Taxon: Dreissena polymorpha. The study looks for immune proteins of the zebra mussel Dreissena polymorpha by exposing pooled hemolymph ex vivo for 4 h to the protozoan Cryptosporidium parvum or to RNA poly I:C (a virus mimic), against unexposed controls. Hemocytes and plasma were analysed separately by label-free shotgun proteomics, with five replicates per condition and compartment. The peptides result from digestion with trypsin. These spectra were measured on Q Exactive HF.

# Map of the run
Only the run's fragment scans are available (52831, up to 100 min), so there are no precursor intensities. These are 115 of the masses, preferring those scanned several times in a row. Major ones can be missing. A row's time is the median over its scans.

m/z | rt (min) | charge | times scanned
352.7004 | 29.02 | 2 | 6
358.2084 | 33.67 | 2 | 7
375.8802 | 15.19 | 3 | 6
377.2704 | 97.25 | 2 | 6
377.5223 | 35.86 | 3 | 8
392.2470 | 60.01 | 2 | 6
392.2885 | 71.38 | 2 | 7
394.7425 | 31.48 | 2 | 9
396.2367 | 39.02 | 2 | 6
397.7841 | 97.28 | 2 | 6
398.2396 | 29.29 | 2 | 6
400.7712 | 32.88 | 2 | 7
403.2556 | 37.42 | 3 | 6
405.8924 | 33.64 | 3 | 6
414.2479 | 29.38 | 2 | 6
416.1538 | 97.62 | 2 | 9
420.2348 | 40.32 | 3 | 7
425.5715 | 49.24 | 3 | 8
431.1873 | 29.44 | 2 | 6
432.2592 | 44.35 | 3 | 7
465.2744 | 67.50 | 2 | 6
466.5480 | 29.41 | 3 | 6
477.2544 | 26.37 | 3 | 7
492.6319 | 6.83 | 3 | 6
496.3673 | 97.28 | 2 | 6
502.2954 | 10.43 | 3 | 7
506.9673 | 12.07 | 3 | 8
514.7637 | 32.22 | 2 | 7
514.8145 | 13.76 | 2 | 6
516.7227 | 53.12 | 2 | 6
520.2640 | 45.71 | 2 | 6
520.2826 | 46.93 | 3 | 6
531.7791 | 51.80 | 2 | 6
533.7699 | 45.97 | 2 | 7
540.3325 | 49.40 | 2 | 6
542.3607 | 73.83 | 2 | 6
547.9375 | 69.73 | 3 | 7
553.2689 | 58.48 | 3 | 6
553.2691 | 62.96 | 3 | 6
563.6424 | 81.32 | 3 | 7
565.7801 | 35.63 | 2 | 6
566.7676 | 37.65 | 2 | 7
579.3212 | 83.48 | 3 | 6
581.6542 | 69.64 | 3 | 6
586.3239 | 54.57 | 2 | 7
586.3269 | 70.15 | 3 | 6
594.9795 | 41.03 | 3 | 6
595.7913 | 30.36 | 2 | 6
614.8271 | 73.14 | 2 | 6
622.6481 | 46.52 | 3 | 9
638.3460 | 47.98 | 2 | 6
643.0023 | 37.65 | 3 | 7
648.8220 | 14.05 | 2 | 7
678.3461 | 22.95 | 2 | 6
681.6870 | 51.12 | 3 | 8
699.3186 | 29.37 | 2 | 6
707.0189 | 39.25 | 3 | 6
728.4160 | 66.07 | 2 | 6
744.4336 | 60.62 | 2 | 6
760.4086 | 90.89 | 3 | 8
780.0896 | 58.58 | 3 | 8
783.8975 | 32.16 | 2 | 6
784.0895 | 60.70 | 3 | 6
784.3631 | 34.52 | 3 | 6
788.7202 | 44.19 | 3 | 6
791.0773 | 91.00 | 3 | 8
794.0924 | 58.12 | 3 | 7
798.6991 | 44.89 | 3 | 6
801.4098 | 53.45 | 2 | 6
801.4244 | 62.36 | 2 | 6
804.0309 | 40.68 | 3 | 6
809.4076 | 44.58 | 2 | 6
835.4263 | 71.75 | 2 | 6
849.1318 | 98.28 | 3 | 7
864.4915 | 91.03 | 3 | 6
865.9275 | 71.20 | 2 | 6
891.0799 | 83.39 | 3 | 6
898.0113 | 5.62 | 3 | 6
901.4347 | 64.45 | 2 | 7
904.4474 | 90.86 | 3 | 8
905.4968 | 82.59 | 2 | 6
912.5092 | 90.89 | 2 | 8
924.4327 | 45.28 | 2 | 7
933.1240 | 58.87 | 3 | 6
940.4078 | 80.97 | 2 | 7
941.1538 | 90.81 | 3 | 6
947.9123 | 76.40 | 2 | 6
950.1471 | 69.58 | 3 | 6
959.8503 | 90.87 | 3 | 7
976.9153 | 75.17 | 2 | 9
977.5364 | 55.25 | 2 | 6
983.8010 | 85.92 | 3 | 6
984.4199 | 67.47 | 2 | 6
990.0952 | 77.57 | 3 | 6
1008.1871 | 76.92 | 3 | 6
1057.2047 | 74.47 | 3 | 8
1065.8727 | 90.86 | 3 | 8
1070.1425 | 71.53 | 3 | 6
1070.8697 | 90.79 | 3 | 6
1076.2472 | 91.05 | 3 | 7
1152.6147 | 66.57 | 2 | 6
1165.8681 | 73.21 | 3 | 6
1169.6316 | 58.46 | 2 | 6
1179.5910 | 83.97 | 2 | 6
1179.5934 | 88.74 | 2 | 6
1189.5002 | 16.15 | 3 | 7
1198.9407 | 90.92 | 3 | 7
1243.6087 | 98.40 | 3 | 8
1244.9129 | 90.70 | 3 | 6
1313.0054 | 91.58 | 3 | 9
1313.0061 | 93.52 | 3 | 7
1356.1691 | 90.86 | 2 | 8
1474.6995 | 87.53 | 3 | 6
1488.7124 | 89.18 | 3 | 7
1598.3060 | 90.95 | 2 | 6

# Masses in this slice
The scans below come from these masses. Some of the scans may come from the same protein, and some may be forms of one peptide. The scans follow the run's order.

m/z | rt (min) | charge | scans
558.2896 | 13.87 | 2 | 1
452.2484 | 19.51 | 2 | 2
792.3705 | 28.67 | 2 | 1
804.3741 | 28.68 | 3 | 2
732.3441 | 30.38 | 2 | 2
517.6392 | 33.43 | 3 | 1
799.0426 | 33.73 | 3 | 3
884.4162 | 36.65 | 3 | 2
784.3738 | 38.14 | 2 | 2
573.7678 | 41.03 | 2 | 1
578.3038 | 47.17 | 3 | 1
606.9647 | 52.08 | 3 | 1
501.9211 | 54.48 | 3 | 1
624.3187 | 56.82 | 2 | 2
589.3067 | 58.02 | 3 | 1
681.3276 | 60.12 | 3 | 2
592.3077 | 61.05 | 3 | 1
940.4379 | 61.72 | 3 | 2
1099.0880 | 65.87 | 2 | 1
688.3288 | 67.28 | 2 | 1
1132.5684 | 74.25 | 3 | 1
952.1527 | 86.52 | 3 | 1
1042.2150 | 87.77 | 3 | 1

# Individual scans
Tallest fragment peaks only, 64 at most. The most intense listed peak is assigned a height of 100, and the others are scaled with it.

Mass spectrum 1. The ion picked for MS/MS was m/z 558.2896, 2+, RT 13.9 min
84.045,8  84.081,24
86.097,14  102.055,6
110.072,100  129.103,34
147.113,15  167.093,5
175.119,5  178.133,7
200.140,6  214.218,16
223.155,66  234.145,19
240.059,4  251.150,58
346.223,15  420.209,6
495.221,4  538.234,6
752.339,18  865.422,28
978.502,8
Top candidate: HLIGSSTGESK, 99%
From: 14-3-3 protein epsilon (DPMN_015443, A0A9D4S663)
Peak assignments: immonium E-18 84.045, immonium K-17 84.081, immonium L/I 86.097, immonium E 102.055, immonium H 110.072, y1-18 129.103, y1 147.113, a2 223.155, y2 234.145, b2 251.150, b3-18 346.223, y4 420.209, y8 752.339, y9 865.422, y10 978.502

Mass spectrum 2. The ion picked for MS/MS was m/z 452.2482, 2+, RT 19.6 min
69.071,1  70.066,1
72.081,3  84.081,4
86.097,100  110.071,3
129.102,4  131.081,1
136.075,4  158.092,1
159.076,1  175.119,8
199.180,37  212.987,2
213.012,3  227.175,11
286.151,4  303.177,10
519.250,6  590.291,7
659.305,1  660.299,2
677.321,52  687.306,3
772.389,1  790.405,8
Top candidate: ILSASEQR, 99%
From: 14-3-3 protein epsilon (DPMN_015443, A0A9D4S663)
Peak assignments: immonium L/I 86.097, SA-28 internal 131.081, y1-17 158.092, SA internal 159.076, y1 175.119, a2 199.180, b2 227.175, y2-17 286.151, y2 303.177, y4 519.250, y5 590.291, y6-18 659.305, y6-17 660.299, y6 677.321, y7-18 772.389, y7 790.405

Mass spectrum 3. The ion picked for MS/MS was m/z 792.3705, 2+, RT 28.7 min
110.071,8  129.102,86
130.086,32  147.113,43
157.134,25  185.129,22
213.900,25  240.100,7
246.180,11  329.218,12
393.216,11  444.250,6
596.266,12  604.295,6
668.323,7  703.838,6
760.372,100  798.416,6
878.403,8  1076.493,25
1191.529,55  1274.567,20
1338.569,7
Top candidate: LAEQAERYDDM[Oxidation]VK, 99%
From: 14-3-3 protein epsilon (DPMN_015443, A0A9D4S663)
Peak assignments: y1-18 129.102, y1-17 130.086, y1 147.113, a2 157.134, b2 185.129, y2 246.180, y3-64 329.218, y3 393.216, b10^2 596.266, prec-64^2 760.372, b7 798.416, b9 1076.493, b10 1191.529, b11-64 1274.567, b11 1338.569

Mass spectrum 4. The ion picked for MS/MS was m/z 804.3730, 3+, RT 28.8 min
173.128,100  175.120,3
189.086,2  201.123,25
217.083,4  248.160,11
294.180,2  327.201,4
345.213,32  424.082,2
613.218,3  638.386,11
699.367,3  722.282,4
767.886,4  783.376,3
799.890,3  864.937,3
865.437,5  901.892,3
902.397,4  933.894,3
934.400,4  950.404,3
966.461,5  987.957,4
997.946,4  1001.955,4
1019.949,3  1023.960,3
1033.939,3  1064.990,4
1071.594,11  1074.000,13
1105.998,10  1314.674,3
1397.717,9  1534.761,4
Top candidate: SLTDSDGHHM[Oxidation]QDNYRPPVPTK, 90%
From: Carbonic anhydrase (DPMN_170993, A0A9D4DYE4)
Peak assignments: a2 173.128, TD-28 internal 189.086, b2 201.123, TD internal 217.083, y2 248.160, PPV internal 294.180, y3-18 327.201, y3 345.213, y6 638.386, y13-64^2 767.886, y13^2 799.890, b9 950.404, y9 1071.594, y19-64^2 1074.000, y19^2 1105.998, y11 1314.674, y12-64 1397.717

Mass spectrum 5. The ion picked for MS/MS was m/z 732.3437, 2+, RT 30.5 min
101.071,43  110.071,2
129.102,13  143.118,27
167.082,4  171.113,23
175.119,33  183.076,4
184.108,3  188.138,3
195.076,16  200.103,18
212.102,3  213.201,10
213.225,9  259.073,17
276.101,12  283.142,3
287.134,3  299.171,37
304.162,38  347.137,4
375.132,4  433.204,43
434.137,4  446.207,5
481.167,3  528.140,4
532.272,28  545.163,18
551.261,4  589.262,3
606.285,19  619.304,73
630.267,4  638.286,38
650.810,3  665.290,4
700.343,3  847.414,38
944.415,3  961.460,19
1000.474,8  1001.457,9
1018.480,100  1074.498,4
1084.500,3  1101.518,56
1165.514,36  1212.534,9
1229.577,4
Top candidate: VAQM[Oxidation]GNDLSVEER, 99%
From: 14-3-3 protein epsilon (DPMN_015443, A0A9D4S663)
Peak assignments: immonium Q 101.071, a2 143.118, b2 171.113, y1 175.119, AQ internal 200.103, QM[Oxidation] internal 276.101, y2-17 287.134, b3 299.171, y2 304.162, AQM[Oxidation] internal 347.137, y3 433.204, M[Oxidation]GND internal 434.137, b4 446.207, y4 532.272, y5 619.304, y11-18^2 638.286, prec-64^2 700.343, y7 847.414, y8 961.460, y9-18 1000.474, y9-17 1001.457, y9 1018.480, y10-64 1101.518, y10 1165.514, y11-64 1229.577

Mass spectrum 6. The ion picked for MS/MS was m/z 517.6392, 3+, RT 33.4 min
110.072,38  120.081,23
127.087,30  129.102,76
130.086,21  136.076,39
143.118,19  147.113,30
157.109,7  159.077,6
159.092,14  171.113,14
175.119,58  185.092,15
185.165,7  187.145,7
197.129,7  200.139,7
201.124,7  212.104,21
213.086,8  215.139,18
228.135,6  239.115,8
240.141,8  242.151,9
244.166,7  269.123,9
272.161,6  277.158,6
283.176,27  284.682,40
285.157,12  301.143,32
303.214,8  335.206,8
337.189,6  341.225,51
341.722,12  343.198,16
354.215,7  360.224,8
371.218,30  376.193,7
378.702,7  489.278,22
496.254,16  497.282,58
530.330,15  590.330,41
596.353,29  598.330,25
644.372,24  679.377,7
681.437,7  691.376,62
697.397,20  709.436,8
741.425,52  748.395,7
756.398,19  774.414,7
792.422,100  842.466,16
Top candidate: RKPDVITPNGLNVK, 99%
From: Glycogen [starch] synthase (DPMN_010027, A0A9D4N0R5)
Peak assignments: y1-18 129.102, y1-17 130.086, y1 147.113, b4-18^2 240.141, PNG internal 269.123, NGL internal 285.157, y3-17 343.198, y3 360.224, y7^2 371.218, PNGLN internal 496.254, b4 497.282, y5 530.330, b5 596.353, y6 644.372, a6 681.437, b6 709.436, y7 741.425, y8 842.466

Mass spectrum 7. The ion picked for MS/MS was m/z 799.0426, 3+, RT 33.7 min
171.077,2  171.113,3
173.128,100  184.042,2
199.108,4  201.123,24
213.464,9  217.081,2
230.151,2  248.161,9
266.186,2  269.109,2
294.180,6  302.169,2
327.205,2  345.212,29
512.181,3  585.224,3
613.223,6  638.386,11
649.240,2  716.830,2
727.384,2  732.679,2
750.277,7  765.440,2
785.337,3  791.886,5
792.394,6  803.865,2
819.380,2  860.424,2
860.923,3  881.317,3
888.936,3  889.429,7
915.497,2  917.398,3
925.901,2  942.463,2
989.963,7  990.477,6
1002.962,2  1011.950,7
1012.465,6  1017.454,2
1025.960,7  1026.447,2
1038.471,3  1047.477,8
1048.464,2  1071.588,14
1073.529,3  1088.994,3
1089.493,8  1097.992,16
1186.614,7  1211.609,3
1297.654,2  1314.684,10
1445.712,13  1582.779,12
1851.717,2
Against scan 4, the neutral mass is about 15.99 Da lighter. Recurring here: that scan's b2, y2, y3, y6, y9 and y11. Shifted by that mass, divided by the ion's charge: scan 4's y13^2 to 791.886, y19^2 to 1097.992.
Top candidate: SLTDSDGHHMQDNYRPPVPTK, 99%
From: Carbonic anhydrase (DPMN_170993, A0A9D4DYE4)
Peak assignments: PT-28 internal 171.113, a2 173.128, PT internal 199.108, b2 201.123, TD internal 217.081, y2-18 230.151, y2 248.161, HM internal 269.109, PPV internal 294.180, b3 302.169, y3-18 327.205, y3 345.212, y6 638.386, y13^2 791.886, y13^2 M+1 792.394, y14^2 860.424, y14^2 M+1 860.923, y15^2 888.936, y17^2 989.963, b18-17^2 1017.454, b18^2 1025.960, y18-18^2 1038.471, y18^2 1047.477, y9 1071.588, y19-18^2 1088.994, y19-17^2 1089.493, y19^2 1097.992, y10 1186.614, y11-17 1297.654, y11 1314.684, y12 1445.712, y13 1582.779

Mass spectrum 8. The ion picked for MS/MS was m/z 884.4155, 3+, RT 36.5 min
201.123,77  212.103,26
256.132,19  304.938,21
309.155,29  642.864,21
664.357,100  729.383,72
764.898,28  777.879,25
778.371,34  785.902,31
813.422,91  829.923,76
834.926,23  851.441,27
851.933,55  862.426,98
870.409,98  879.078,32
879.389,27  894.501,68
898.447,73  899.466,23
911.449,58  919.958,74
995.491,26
Top candidate: no confident match

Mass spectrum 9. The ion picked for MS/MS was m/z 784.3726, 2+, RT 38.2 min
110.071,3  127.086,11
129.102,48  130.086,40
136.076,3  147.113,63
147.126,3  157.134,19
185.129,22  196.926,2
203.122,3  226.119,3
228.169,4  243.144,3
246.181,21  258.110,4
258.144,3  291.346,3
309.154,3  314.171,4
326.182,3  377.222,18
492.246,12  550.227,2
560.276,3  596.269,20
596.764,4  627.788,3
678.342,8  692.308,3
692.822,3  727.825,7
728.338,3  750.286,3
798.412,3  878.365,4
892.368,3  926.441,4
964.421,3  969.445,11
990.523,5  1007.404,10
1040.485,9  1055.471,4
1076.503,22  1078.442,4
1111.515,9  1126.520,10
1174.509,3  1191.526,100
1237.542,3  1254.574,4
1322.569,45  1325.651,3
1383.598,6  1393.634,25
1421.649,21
Relative to scan 3, this peptide measures about 16.00 Da lighter. The peaks in common include that scan's b2, b7, b9, b10, b10^2, y1 and y2. Moved by the same mass: scan 3's b11 to 1322.569, y3 to 377.222.
Top candidate: LAEQAERYDDMVK, 99%
From: 14-3-3 protein epsilon (DPMN_015443, A0A9D4S663)
Peak assignments: y1-18 129.102, y1-17 130.086, immonium Y 136.076, y1 147.113, a2 157.134, b2 185.129, y2-18 228.169, y2 246.181, EQ internal 258.110, b3 314.171, y3 377.222, y4 492.246, RYDD internal 550.227, b10^2 596.269, y10^2 627.788, y11^2 692.308, y12^2 727.825, b7 798.412, y7 926.441, y8 1055.471, b9 1076.503, y9 1126.520, b10-17 1174.509, b10 1191.526, y10-17 1237.542, y10 1254.574, b11 1322.569, a12 1393.634, b12 1421.649

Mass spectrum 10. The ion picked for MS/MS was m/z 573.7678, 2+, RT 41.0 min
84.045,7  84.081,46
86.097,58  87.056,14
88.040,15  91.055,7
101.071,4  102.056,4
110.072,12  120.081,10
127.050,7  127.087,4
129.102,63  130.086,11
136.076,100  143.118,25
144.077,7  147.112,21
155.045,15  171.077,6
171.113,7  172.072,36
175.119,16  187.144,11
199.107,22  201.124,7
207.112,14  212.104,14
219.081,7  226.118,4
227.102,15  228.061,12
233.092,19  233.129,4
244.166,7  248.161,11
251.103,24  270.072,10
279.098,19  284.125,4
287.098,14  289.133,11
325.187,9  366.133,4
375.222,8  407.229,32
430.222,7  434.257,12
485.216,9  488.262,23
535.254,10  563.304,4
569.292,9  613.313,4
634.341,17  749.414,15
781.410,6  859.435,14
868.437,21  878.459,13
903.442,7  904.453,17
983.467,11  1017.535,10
Top candidate: YDSFAESVTK, 99%
From: Carbonic anhydrase (DPMN_170993, A0A9D4DYE4)
Peak assignments: immonium E-18 84.045, immonium K-17 84.081, immonium D 88.040, immonium E 102.056, immonium F 120.081, y1-18 129.102, y1-17 130.086, immonium Y 136.076, y1 147.112, y2 248.161, a2 251.103, b2 279.098, b3 366.133, y4 434.257, y5 563.304, y6 634.341, y7 781.410, y8 868.437, y9 983.467
Likely co-fragmented peptide: NGDPNLC[Carbamidomethyl]KDL [z=2] - b2 172.072, b3 287.098, y3 375.222, y4 535.254, y7 859.435

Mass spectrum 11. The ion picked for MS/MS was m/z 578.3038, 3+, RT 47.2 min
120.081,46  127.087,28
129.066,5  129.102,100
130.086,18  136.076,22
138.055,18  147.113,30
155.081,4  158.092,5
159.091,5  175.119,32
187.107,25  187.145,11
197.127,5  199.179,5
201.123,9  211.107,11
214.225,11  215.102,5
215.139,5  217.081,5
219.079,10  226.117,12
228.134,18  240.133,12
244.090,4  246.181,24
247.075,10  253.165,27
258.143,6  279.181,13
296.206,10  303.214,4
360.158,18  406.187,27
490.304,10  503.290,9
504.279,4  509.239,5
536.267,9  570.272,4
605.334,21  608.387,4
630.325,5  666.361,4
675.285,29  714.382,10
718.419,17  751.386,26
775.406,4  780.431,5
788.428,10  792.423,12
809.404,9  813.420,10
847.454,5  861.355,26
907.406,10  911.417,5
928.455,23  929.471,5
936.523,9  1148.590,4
Top candidate: VQEKGAASNELDMIVK picked at isotope +1, 90%
From: 14-3-3 protein epsilon (DPMN_015443, A0A9D4S663)
Peak assignments: y1-18 129.102, y1-17 130.086, y1 147.113, b2-17 211.107, b2 228.134, y2 246.181, y4 490.304, y5 605.334, b7-18 666.361, y6 718.419, y7 847.454

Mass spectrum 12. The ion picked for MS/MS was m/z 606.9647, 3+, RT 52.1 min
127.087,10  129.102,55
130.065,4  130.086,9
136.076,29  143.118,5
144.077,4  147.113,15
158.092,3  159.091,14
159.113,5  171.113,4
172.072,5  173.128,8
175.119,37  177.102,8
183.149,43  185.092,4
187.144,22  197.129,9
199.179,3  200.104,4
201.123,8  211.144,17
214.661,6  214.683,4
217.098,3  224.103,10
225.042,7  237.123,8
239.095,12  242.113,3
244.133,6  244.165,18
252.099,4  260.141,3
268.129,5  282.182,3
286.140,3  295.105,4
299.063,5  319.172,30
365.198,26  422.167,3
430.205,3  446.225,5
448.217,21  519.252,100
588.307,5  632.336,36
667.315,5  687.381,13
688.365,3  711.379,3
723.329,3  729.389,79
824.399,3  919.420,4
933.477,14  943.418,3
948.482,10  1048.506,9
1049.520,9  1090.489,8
Top candidate: NGPSTWKDGFPIAEGSR, 99%
From: Carbonic anhydrase (DPMN_170993, A0A9D4DYE4)
Peak assignments: a2 144.077, y1-17 158.092, immonium W 159.091, b2 172.072, y1 175.119, PI-28 internal 183.149, PS internal 185.092, PI internal 211.144, GPS-18 internal 224.103, GPS internal 242.113, b3-17 252.099, PST-18 internal 268.129, PIA internal 282.182, PST internal 286.140, y3 319.172, y7^2 365.198, y4-18 430.205, y4 448.217, y5 519.252, y6 632.336, y7-18 711.379, y7 729.389, y9 933.477, b9 943.418, y10 1048.506, b10 1090.489

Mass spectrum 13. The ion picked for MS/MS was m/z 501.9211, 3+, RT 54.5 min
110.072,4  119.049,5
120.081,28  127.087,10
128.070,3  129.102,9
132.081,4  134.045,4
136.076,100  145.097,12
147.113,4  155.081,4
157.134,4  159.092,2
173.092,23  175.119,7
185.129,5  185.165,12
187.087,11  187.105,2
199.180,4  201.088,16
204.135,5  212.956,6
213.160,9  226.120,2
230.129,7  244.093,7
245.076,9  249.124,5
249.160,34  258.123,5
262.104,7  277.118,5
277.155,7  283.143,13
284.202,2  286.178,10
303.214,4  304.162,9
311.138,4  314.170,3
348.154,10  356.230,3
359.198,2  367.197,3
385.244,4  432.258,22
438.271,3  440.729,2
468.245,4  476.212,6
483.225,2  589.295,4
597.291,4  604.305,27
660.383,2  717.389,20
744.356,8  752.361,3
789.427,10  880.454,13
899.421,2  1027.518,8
Top candidate: YLAEFYIGDERK, 99%
From: 14-3-3 protein epsilon (DPMN_015443, A0A9D4S663)
Peak assignments: immonium F 120.081, y1-18 129.102, immonium Y 136.076, y1 147.113, LA-28 internal 157.134, AE-28 internal 173.092, LA internal 185.129, AE internal 201.088, DE internal 245.076, EF-28 internal 249.124, a2 249.160, EF internal 277.118, b2 277.155, FY-28 internal 283.143, y2 303.214, FY internal 311.138, LAE internal 314.170, AEF internal 348.154, y6^2 359.198, y3 432.258, y7^2 440.729, y5 604.305, y6 717.389, y7 880.454, y8 1027.518

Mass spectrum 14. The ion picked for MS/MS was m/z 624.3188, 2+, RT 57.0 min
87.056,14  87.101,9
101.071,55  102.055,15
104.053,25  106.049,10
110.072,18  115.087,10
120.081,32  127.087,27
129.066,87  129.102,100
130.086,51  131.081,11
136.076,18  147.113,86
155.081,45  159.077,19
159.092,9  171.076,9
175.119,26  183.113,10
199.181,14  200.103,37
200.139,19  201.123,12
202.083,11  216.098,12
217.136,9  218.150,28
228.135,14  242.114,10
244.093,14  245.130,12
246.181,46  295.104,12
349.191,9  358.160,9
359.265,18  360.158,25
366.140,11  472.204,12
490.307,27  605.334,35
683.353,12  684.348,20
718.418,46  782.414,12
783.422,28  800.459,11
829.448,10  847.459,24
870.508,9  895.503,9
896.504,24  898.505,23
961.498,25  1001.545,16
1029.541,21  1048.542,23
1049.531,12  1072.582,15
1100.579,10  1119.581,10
Top candidate: GAASNELDMIVK, 99%
From: 14-3-3 protein epsilon (DPMN_015443, A0A9D4S663)
Peak assignments: immonium N 87.056, a2 101.071, immonium E 102.055, immonium M 104.053, b2 129.066, y1-18 129.102, y1-17 130.086, AS-28 internal 131.081, y1 147.113, AS internal 159.077, b3 200.103, SN internal 202.083, NE-28 internal 216.098, MI-28 internal 217.136, NE internal 244.093, MI internal 245.130, y2 246.181, ELD internal 358.160, y3 359.265, LDM internal 360.158, NELD internal 472.204, y4 490.307, y5 605.334, y6 718.418, y7-18 829.448, y7 847.459, y8 961.498, y9 1048.542, y10 1119.581

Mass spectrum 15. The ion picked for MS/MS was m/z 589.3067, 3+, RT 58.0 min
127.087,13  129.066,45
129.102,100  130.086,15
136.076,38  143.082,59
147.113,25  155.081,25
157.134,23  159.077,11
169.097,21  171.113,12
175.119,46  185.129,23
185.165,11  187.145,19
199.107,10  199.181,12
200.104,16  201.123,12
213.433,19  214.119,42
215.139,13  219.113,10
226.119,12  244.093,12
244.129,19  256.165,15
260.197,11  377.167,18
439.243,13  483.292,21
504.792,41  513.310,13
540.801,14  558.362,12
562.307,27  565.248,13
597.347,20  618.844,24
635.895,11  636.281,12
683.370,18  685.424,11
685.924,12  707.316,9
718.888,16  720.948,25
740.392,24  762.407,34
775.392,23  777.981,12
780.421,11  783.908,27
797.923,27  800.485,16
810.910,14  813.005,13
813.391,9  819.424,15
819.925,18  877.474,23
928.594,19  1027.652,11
Top candidate: GAASNELDMIVK[Carbamyl]YRR, 75%
From: 14-3-3 protein epsilon (DPMN_015443, A0A9D4S663), if the peptide is right
Peak assignments: b2 129.066, immonium Y 136.076, y1 175.119, b3 200.104, y7^2 504.792, y8^2 562.307, y9^2 618.844, y10^2 683.370, y11^2 740.392, y12-17^2 775.392, y12^2 783.908, y13-17^2 810.910, y13^2 819.424, y13^2 M+1 819.925

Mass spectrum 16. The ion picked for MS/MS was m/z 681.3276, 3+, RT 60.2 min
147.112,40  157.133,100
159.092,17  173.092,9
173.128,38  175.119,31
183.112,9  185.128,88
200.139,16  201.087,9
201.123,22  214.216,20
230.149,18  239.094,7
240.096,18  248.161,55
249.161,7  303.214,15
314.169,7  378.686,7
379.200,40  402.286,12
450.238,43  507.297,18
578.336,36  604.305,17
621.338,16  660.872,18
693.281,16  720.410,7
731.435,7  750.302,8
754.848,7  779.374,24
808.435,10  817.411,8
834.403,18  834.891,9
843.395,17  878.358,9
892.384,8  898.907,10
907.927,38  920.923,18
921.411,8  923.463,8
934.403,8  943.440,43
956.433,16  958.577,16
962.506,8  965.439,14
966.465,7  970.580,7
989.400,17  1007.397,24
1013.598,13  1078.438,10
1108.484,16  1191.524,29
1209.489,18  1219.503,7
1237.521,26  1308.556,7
Compared with scan 9, the neutral mass is about 474.23 Da heavier. Shared peaks include scan 9's b2, b3, b10 and y1. Moved by the same mass: scan 9's y2 to 720.410 (y6 here), y4 to 966.465 (y8 here).
Top candidate: LAEQAERYDDMVK[Carbamyl]AMTK, 65% or [Carbamyl]-LAEQAERYDDMVKAMTK, 25%
Positional isomers that this scan does not fully resolve.
From: 14-3-3 protein epsilon (DPMN_015443, A0A9D4S663)
Peak assignments for the first candidate: y1 147.112, a2 157.133, AE-28 internal 173.092, b2 185.128, AE internal 201.087, y2-18 230.149, y2 248.161, b3 314.169, y3 379.200, y4 450.238, y5-17 604.305, y5 621.338, y6 720.410, y16-17^2 956.433, y8 966.465, b10 1191.524

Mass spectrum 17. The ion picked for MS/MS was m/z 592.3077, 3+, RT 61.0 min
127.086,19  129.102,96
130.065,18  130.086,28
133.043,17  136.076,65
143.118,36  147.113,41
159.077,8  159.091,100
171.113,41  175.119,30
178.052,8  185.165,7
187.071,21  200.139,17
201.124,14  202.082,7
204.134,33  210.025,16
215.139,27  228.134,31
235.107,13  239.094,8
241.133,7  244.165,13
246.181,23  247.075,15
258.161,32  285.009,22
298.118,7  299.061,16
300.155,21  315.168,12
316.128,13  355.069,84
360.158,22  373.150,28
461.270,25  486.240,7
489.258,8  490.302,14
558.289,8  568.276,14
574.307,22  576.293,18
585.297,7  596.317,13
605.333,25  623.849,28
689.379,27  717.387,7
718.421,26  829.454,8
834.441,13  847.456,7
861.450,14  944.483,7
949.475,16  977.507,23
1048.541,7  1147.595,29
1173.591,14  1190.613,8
Compared with scan 14, this peptide measures about 527.28 Da heavier. Recurring here: that scan's y1, y2, y4, y5, y6, y7 and y9.
Top candidate: VQEK[Carbamyl]GAASNELDMIVK, 85%
From: 14-3-3 protein epsilon (DPMN_015443, A0A9D4S663)
Peak assignments: y1-18 129.102, y1-17 130.086, y1 147.113, a2 200.139, b2 228.134, y2 246.181, y4 490.302, b5-17 568.276, b5 585.297, y5 605.333, y6 718.421, y7-18 829.454, y7 847.456, y8-17 944.483, y9 1048.541, y11-17 1173.591, y11 1190.613

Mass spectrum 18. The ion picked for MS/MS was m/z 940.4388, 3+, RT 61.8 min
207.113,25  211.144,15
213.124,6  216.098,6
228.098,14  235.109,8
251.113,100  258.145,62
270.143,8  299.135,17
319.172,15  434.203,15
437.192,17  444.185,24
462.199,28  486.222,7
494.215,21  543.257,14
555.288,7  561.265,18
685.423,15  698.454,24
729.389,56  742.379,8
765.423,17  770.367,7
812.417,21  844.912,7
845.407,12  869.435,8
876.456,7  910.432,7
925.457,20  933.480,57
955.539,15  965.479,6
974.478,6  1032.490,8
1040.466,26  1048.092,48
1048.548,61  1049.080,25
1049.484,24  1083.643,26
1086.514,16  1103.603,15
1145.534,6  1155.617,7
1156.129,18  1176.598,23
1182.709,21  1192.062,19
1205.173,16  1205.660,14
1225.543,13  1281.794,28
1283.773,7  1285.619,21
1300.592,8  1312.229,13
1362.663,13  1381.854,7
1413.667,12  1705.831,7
Relative to scan 12, this peptide measures about 1000.42 Da heavier. The peaks in common include that scan's y3, y7 and y9.
Top candidate: [Acetyl]-AHWGYTDKNGPSTWKDGFPIAEGSR, 90%
From: Carbonic anhydrase (DPMN_170993, A0A9D4DYE4)
Peak assignments: y4-17^2 216.098, b2 251.113, y3 319.172, b3 437.192, b4 494.215, y7 729.389, y8 876.456, y9 933.480, y18-17^2 965.479, y11 1176.598, y22^2 1192.062

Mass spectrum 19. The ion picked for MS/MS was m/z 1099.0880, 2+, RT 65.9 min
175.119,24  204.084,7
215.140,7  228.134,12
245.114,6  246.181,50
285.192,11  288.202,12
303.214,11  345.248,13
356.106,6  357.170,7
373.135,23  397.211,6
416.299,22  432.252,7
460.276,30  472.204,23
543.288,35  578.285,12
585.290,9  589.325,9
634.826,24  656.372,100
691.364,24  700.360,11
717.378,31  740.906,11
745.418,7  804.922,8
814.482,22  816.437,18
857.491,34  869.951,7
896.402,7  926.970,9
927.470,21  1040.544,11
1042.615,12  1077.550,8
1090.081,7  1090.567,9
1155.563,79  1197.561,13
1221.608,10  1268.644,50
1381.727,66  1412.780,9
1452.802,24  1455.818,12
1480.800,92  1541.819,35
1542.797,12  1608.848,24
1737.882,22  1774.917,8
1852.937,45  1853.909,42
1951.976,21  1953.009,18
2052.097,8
Top candidate: SLRGEIPTGEDILVQEDVVK, 99%
From: Glycogen [starch] synthase (DPMN_010027, A0A9D4N0R5)
Peak assignments: VQ internal 228.134, y2 246.181, y3 345.248, QED internal 373.135, y4 460.276, VQED internal 472.204, b5 543.288, b11^2 578.285, y5 589.325, b12^2 634.826, b6 656.372, b13^2 691.364, y6-17 700.360, y6 717.378, b14^2 740.906, b15^2 804.922, y7 816.437, b17^2 926.970, b10 1040.544, y9 1042.615, prec-18^2 1090.081, prec-17^2 1090.567, b11 1155.563, b12 1268.644, b13 1381.727, a14 1452.802, b14 1480.800, y14 1541.819, b15 1608.848, b16 1737.882, b17 1852.937, b18 1951.976

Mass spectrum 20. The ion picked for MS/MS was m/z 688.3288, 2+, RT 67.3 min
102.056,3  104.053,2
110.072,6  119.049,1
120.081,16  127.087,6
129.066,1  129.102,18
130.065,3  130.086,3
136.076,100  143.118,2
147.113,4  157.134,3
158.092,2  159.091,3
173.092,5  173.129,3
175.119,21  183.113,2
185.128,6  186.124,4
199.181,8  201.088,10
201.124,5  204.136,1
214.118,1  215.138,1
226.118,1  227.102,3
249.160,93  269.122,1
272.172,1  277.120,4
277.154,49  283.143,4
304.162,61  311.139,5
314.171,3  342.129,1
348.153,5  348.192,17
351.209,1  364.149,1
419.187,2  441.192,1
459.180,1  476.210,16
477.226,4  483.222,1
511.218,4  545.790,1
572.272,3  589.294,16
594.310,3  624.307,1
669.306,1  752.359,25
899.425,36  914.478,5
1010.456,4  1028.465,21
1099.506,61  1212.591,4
Relative to scan 13, the neutral mass is about 128.10 Da lighter. Shared peaks include scan 13's b2. Moved by the same mass: that scan's y2 to 175.119 (y1 here), y3 to 304.162 (y2 here), y5 to 476.210 (y4 here), y6 to 589.294 (y5 here), y7 to 752.359 (y6 here).
Top candidate: YLAEFYIGDER, 99%
From: 14-3-3 protein epsilon (DPMN_015443, A0A9D4S663)
Peak assignments: immonium E 102.056, immonium F 120.081, immonium Y 136.076, LA-28 internal 157.134, y1-17 158.092, AE-28 internal 173.092, y1 175.119, LA internal 185.128, AE internal 201.088, a2 249.160, EF internal 277.120, b2 277.154, FY-28 internal 283.143, y2 304.162, FY internal 311.139, LAE internal 314.171, AEF internal 348.153, b3 348.192, y3 419.187, y4-17 459.180, y4 476.210, AEFY internal 511.218, y5-17 572.272, y5 589.294, b5 624.307, y6 752.359, y7 899.425, y8-18 1010.456, y8 1028.465, y9 1099.506, y10 1212.591

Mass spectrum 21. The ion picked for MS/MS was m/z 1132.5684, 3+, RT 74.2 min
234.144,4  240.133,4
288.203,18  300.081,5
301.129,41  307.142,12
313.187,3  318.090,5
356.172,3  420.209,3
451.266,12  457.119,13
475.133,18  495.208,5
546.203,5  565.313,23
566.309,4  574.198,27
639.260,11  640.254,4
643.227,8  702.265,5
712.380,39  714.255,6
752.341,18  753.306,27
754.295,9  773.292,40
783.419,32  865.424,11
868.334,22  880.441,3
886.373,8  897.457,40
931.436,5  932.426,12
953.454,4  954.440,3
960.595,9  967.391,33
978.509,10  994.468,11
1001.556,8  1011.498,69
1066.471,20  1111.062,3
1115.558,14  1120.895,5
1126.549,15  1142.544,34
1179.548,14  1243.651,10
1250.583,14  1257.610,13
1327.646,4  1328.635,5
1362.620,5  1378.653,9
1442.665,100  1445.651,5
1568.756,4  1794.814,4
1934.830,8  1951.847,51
Top candidate: QIEKELNDTC[Carbamidomethyl]HDVLDLLDKHLIGSSTGESK picked at isotope +1, 85%
From: 14-3-3 protein epsilon (DPMN_015443, A0A9D4S663)
Peak assignments: y2 234.144, y4 420.209, y8 752.341, y9 865.424, b8-17 953.454, y10 978.509, y11 1115.558, prec-17^3 1126.549, y12 1243.651, y24^2 1327.646, y28-17^2 1568.756

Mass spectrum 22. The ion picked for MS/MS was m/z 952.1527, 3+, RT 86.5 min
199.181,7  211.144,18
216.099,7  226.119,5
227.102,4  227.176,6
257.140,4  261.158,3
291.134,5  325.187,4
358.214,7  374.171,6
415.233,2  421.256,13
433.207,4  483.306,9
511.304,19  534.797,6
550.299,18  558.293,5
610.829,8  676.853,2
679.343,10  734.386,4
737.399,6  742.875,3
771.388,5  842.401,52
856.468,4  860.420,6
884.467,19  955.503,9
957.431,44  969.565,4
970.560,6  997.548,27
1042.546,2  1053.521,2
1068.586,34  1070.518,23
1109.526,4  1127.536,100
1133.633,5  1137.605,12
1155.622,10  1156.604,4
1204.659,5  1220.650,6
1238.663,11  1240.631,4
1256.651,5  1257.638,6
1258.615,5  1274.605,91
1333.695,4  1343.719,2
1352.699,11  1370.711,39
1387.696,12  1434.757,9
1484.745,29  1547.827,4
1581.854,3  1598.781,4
Top candidate: IIFHPEFLASTNPLFGLDYEEFVR, 99%
From: Glycogen [starch] synthase (DPMN_010027, A0A9D4N0R5)
Peak assignments: a2 199.181, PL internal 211.144, TN internal 216.099, PE internal 227.102, b2 227.176, IF internal 261.158, NPL internal 325.187, PLF internal 358.214, PEF internal 374.171, PLFG internal 415.233, y3 421.256, FGLD internal 433.207, a4 483.306, b4 511.304, b9^2 534.797, y4 550.299, PEFLA internal 558.293, b12-18^2 676.853, y5 679.343, b13^2 734.386, b6 737.399, y12^2 742.875, y6 842.401, a7 856.468, b7 884.467, y7 957.431, b8 997.548, b9 1068.586, y8 1070.518, y9-18 1109.526, y9 1127.536, b10-18 1137.605, b10 1155.622, b11-18 1238.663, y10 1274.605, b12-18 1352.699, b12 1370.711, y11 1387.696, y12 1484.745, y13 1598.781

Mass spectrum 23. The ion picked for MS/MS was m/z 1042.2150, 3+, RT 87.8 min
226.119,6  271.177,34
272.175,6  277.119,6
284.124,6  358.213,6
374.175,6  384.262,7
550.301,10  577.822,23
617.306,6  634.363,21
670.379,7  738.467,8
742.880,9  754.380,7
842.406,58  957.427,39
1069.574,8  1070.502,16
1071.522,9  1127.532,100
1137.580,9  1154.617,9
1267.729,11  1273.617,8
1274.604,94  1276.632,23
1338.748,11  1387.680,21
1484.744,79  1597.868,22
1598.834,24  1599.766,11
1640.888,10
Against scan 22, this peptide measures about 270.19 Da heavier. Recurring here: that scan's y6, y7, y8, y9, y10, y11, y12 and y12^2. Shifted by that mass: scan 22's b8 to 1267.729 (b10 here), b9 to 1338.748 (b11 here), b12 to 1640.888 (b14 here).
Top candidate: VK[Carbamyl]IIFHPEFLASTNPLFGLDYEEFVR, 85%
From: Glycogen [starch] synthase (DPMN_010027, A0A9D4N0R5)
Peak assignments: b2 271.177, EF internal 277.119, PLF internal 358.213, b3 384.262, y4 550.301, b9^2 577.822, b10^2 634.363, y12^2 742.880, y6 842.406, y7 957.427, y8 1070.502, y9 1127.532, b9 1154.617, b10 1267.729, y10 1274.604, b11 1338.748, y11 1387.680, y12 1484.744, b14 1640.888

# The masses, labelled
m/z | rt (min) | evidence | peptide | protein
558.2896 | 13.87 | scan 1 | HLIGSSTGESK | 14-3-3 protein epsilon (A0A9D4S663)
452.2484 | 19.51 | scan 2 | ILSASEQR | 14-3-3 protein epsilon (A0A9D4S663)
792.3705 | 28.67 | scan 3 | LAEQAERYDDM[Oxidation]VK | 14-3-3 protein epsilon (A0A9D4S663)
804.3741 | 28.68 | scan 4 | SLTDSDGHHM[Oxidation]QDNYRPPVPTK | Carbonic anhydrase (A0A9D4DYE4)
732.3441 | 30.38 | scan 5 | VAQM[Oxidation]GNDLSVEER | 14-3-3 protein epsilon (A0A9D4S663)
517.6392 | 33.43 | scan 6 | RKPDVITPNGLNVK | Glycogen [starch] synthase (A0A9D4N0R5)
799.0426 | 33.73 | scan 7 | SLTDSDGHHMQDNYRPPVPTK | Carbonic anhydrase (A0A9D4DYE4)
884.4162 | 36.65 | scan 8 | unassigned | -
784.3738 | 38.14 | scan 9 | LAEQAERYDDMVK | 14-3-3 protein epsilon (A0A9D4S663)
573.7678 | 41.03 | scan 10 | YDSFAESVTK | Carbonic anhydrase (A0A9D4DYE4)
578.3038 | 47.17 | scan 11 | VQEKGAASNELDMIVK picked at isotope +1 | 14-3-3 protein epsilon (A0A9D4S663)
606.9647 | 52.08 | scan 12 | NGPSTWKDGFPIAEGSR | Carbonic anhydrase (A0A9D4DYE4)
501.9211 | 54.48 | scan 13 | YLAEFYIGDERK | 14-3-3 protein epsilon (A0A9D4S663)
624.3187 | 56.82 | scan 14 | GAASNELDMIVK | 14-3-3 protein epsilon (A0A9D4S663)
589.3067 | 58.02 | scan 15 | GAASNELDMIVK[Carbamyl]YRR (uncertain) | 14-3-3 protein epsilon (A0A9D4S663), if the peptide is right
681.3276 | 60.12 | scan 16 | LAEQAERYDDMVK[Carbamyl]AMTK (site uncertain) | 14-3-3 protein epsilon (A0A9D4S663)
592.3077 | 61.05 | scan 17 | VQEK[Carbamyl]GAASNELDMIVK | 14-3-3 protein epsilon (A0A9D4S663)
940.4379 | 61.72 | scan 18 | [Acetyl]-AHWGYTDKNGPSTWKDGFPIAEGSR | Carbonic anhydrase (A0A9D4DYE4)
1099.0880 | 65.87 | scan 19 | SLRGEIPTGEDILVQEDVVK | Glycogen [starch] synthase (A0A9D4N0R5)
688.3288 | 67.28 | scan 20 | YLAEFYIGDER | 14-3-3 protein epsilon (A0A9D4S663)
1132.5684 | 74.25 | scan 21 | QIEKELNDTC[Carbamidomethyl]HDVLDLLDKHLIGSSTGESK picked at isotope +1 | 14-3-3 protein epsilon (A0A9D4S663)
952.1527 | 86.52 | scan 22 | IIFHPEFLASTNPLFGLDYEEFVR | Glycogen [starch] synthase (A0A9D4N0R5)
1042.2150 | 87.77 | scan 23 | VK[Carbamyl]IIFHPEFLASTNPLFGLDYEEFVR | Glycogen [starch] synthase (A0A9D4N0R5)

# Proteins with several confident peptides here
- Scans 1, 2, 3, 5, 9, 11, 13, 14, 16, 17, 20 and 21: 10 peptides of 14-3-3 protein epsilon (DPMN_015443, A0A9D4S663). These scans cover residues 13-42, 62-85, 89-118 and 131-142 of its 257 residues. Scan 15 may belong here too.
- Scans 4, 7, 10, 12 and 18: 4 peptides of Carbonic anhydrase (DPMN_170993, A0A9D4DYE4). These scans cover residues 2-26, 127-136 and 229-249 of its 258 residues.
- Scans 6, 19, 22 and 23: 4 peptides of Glycogen [starch] synthase (DPMN_010027, A0A9D4N0R5). These scans cover residues 232-245, 368-387 and 433-458 of its 636 residues.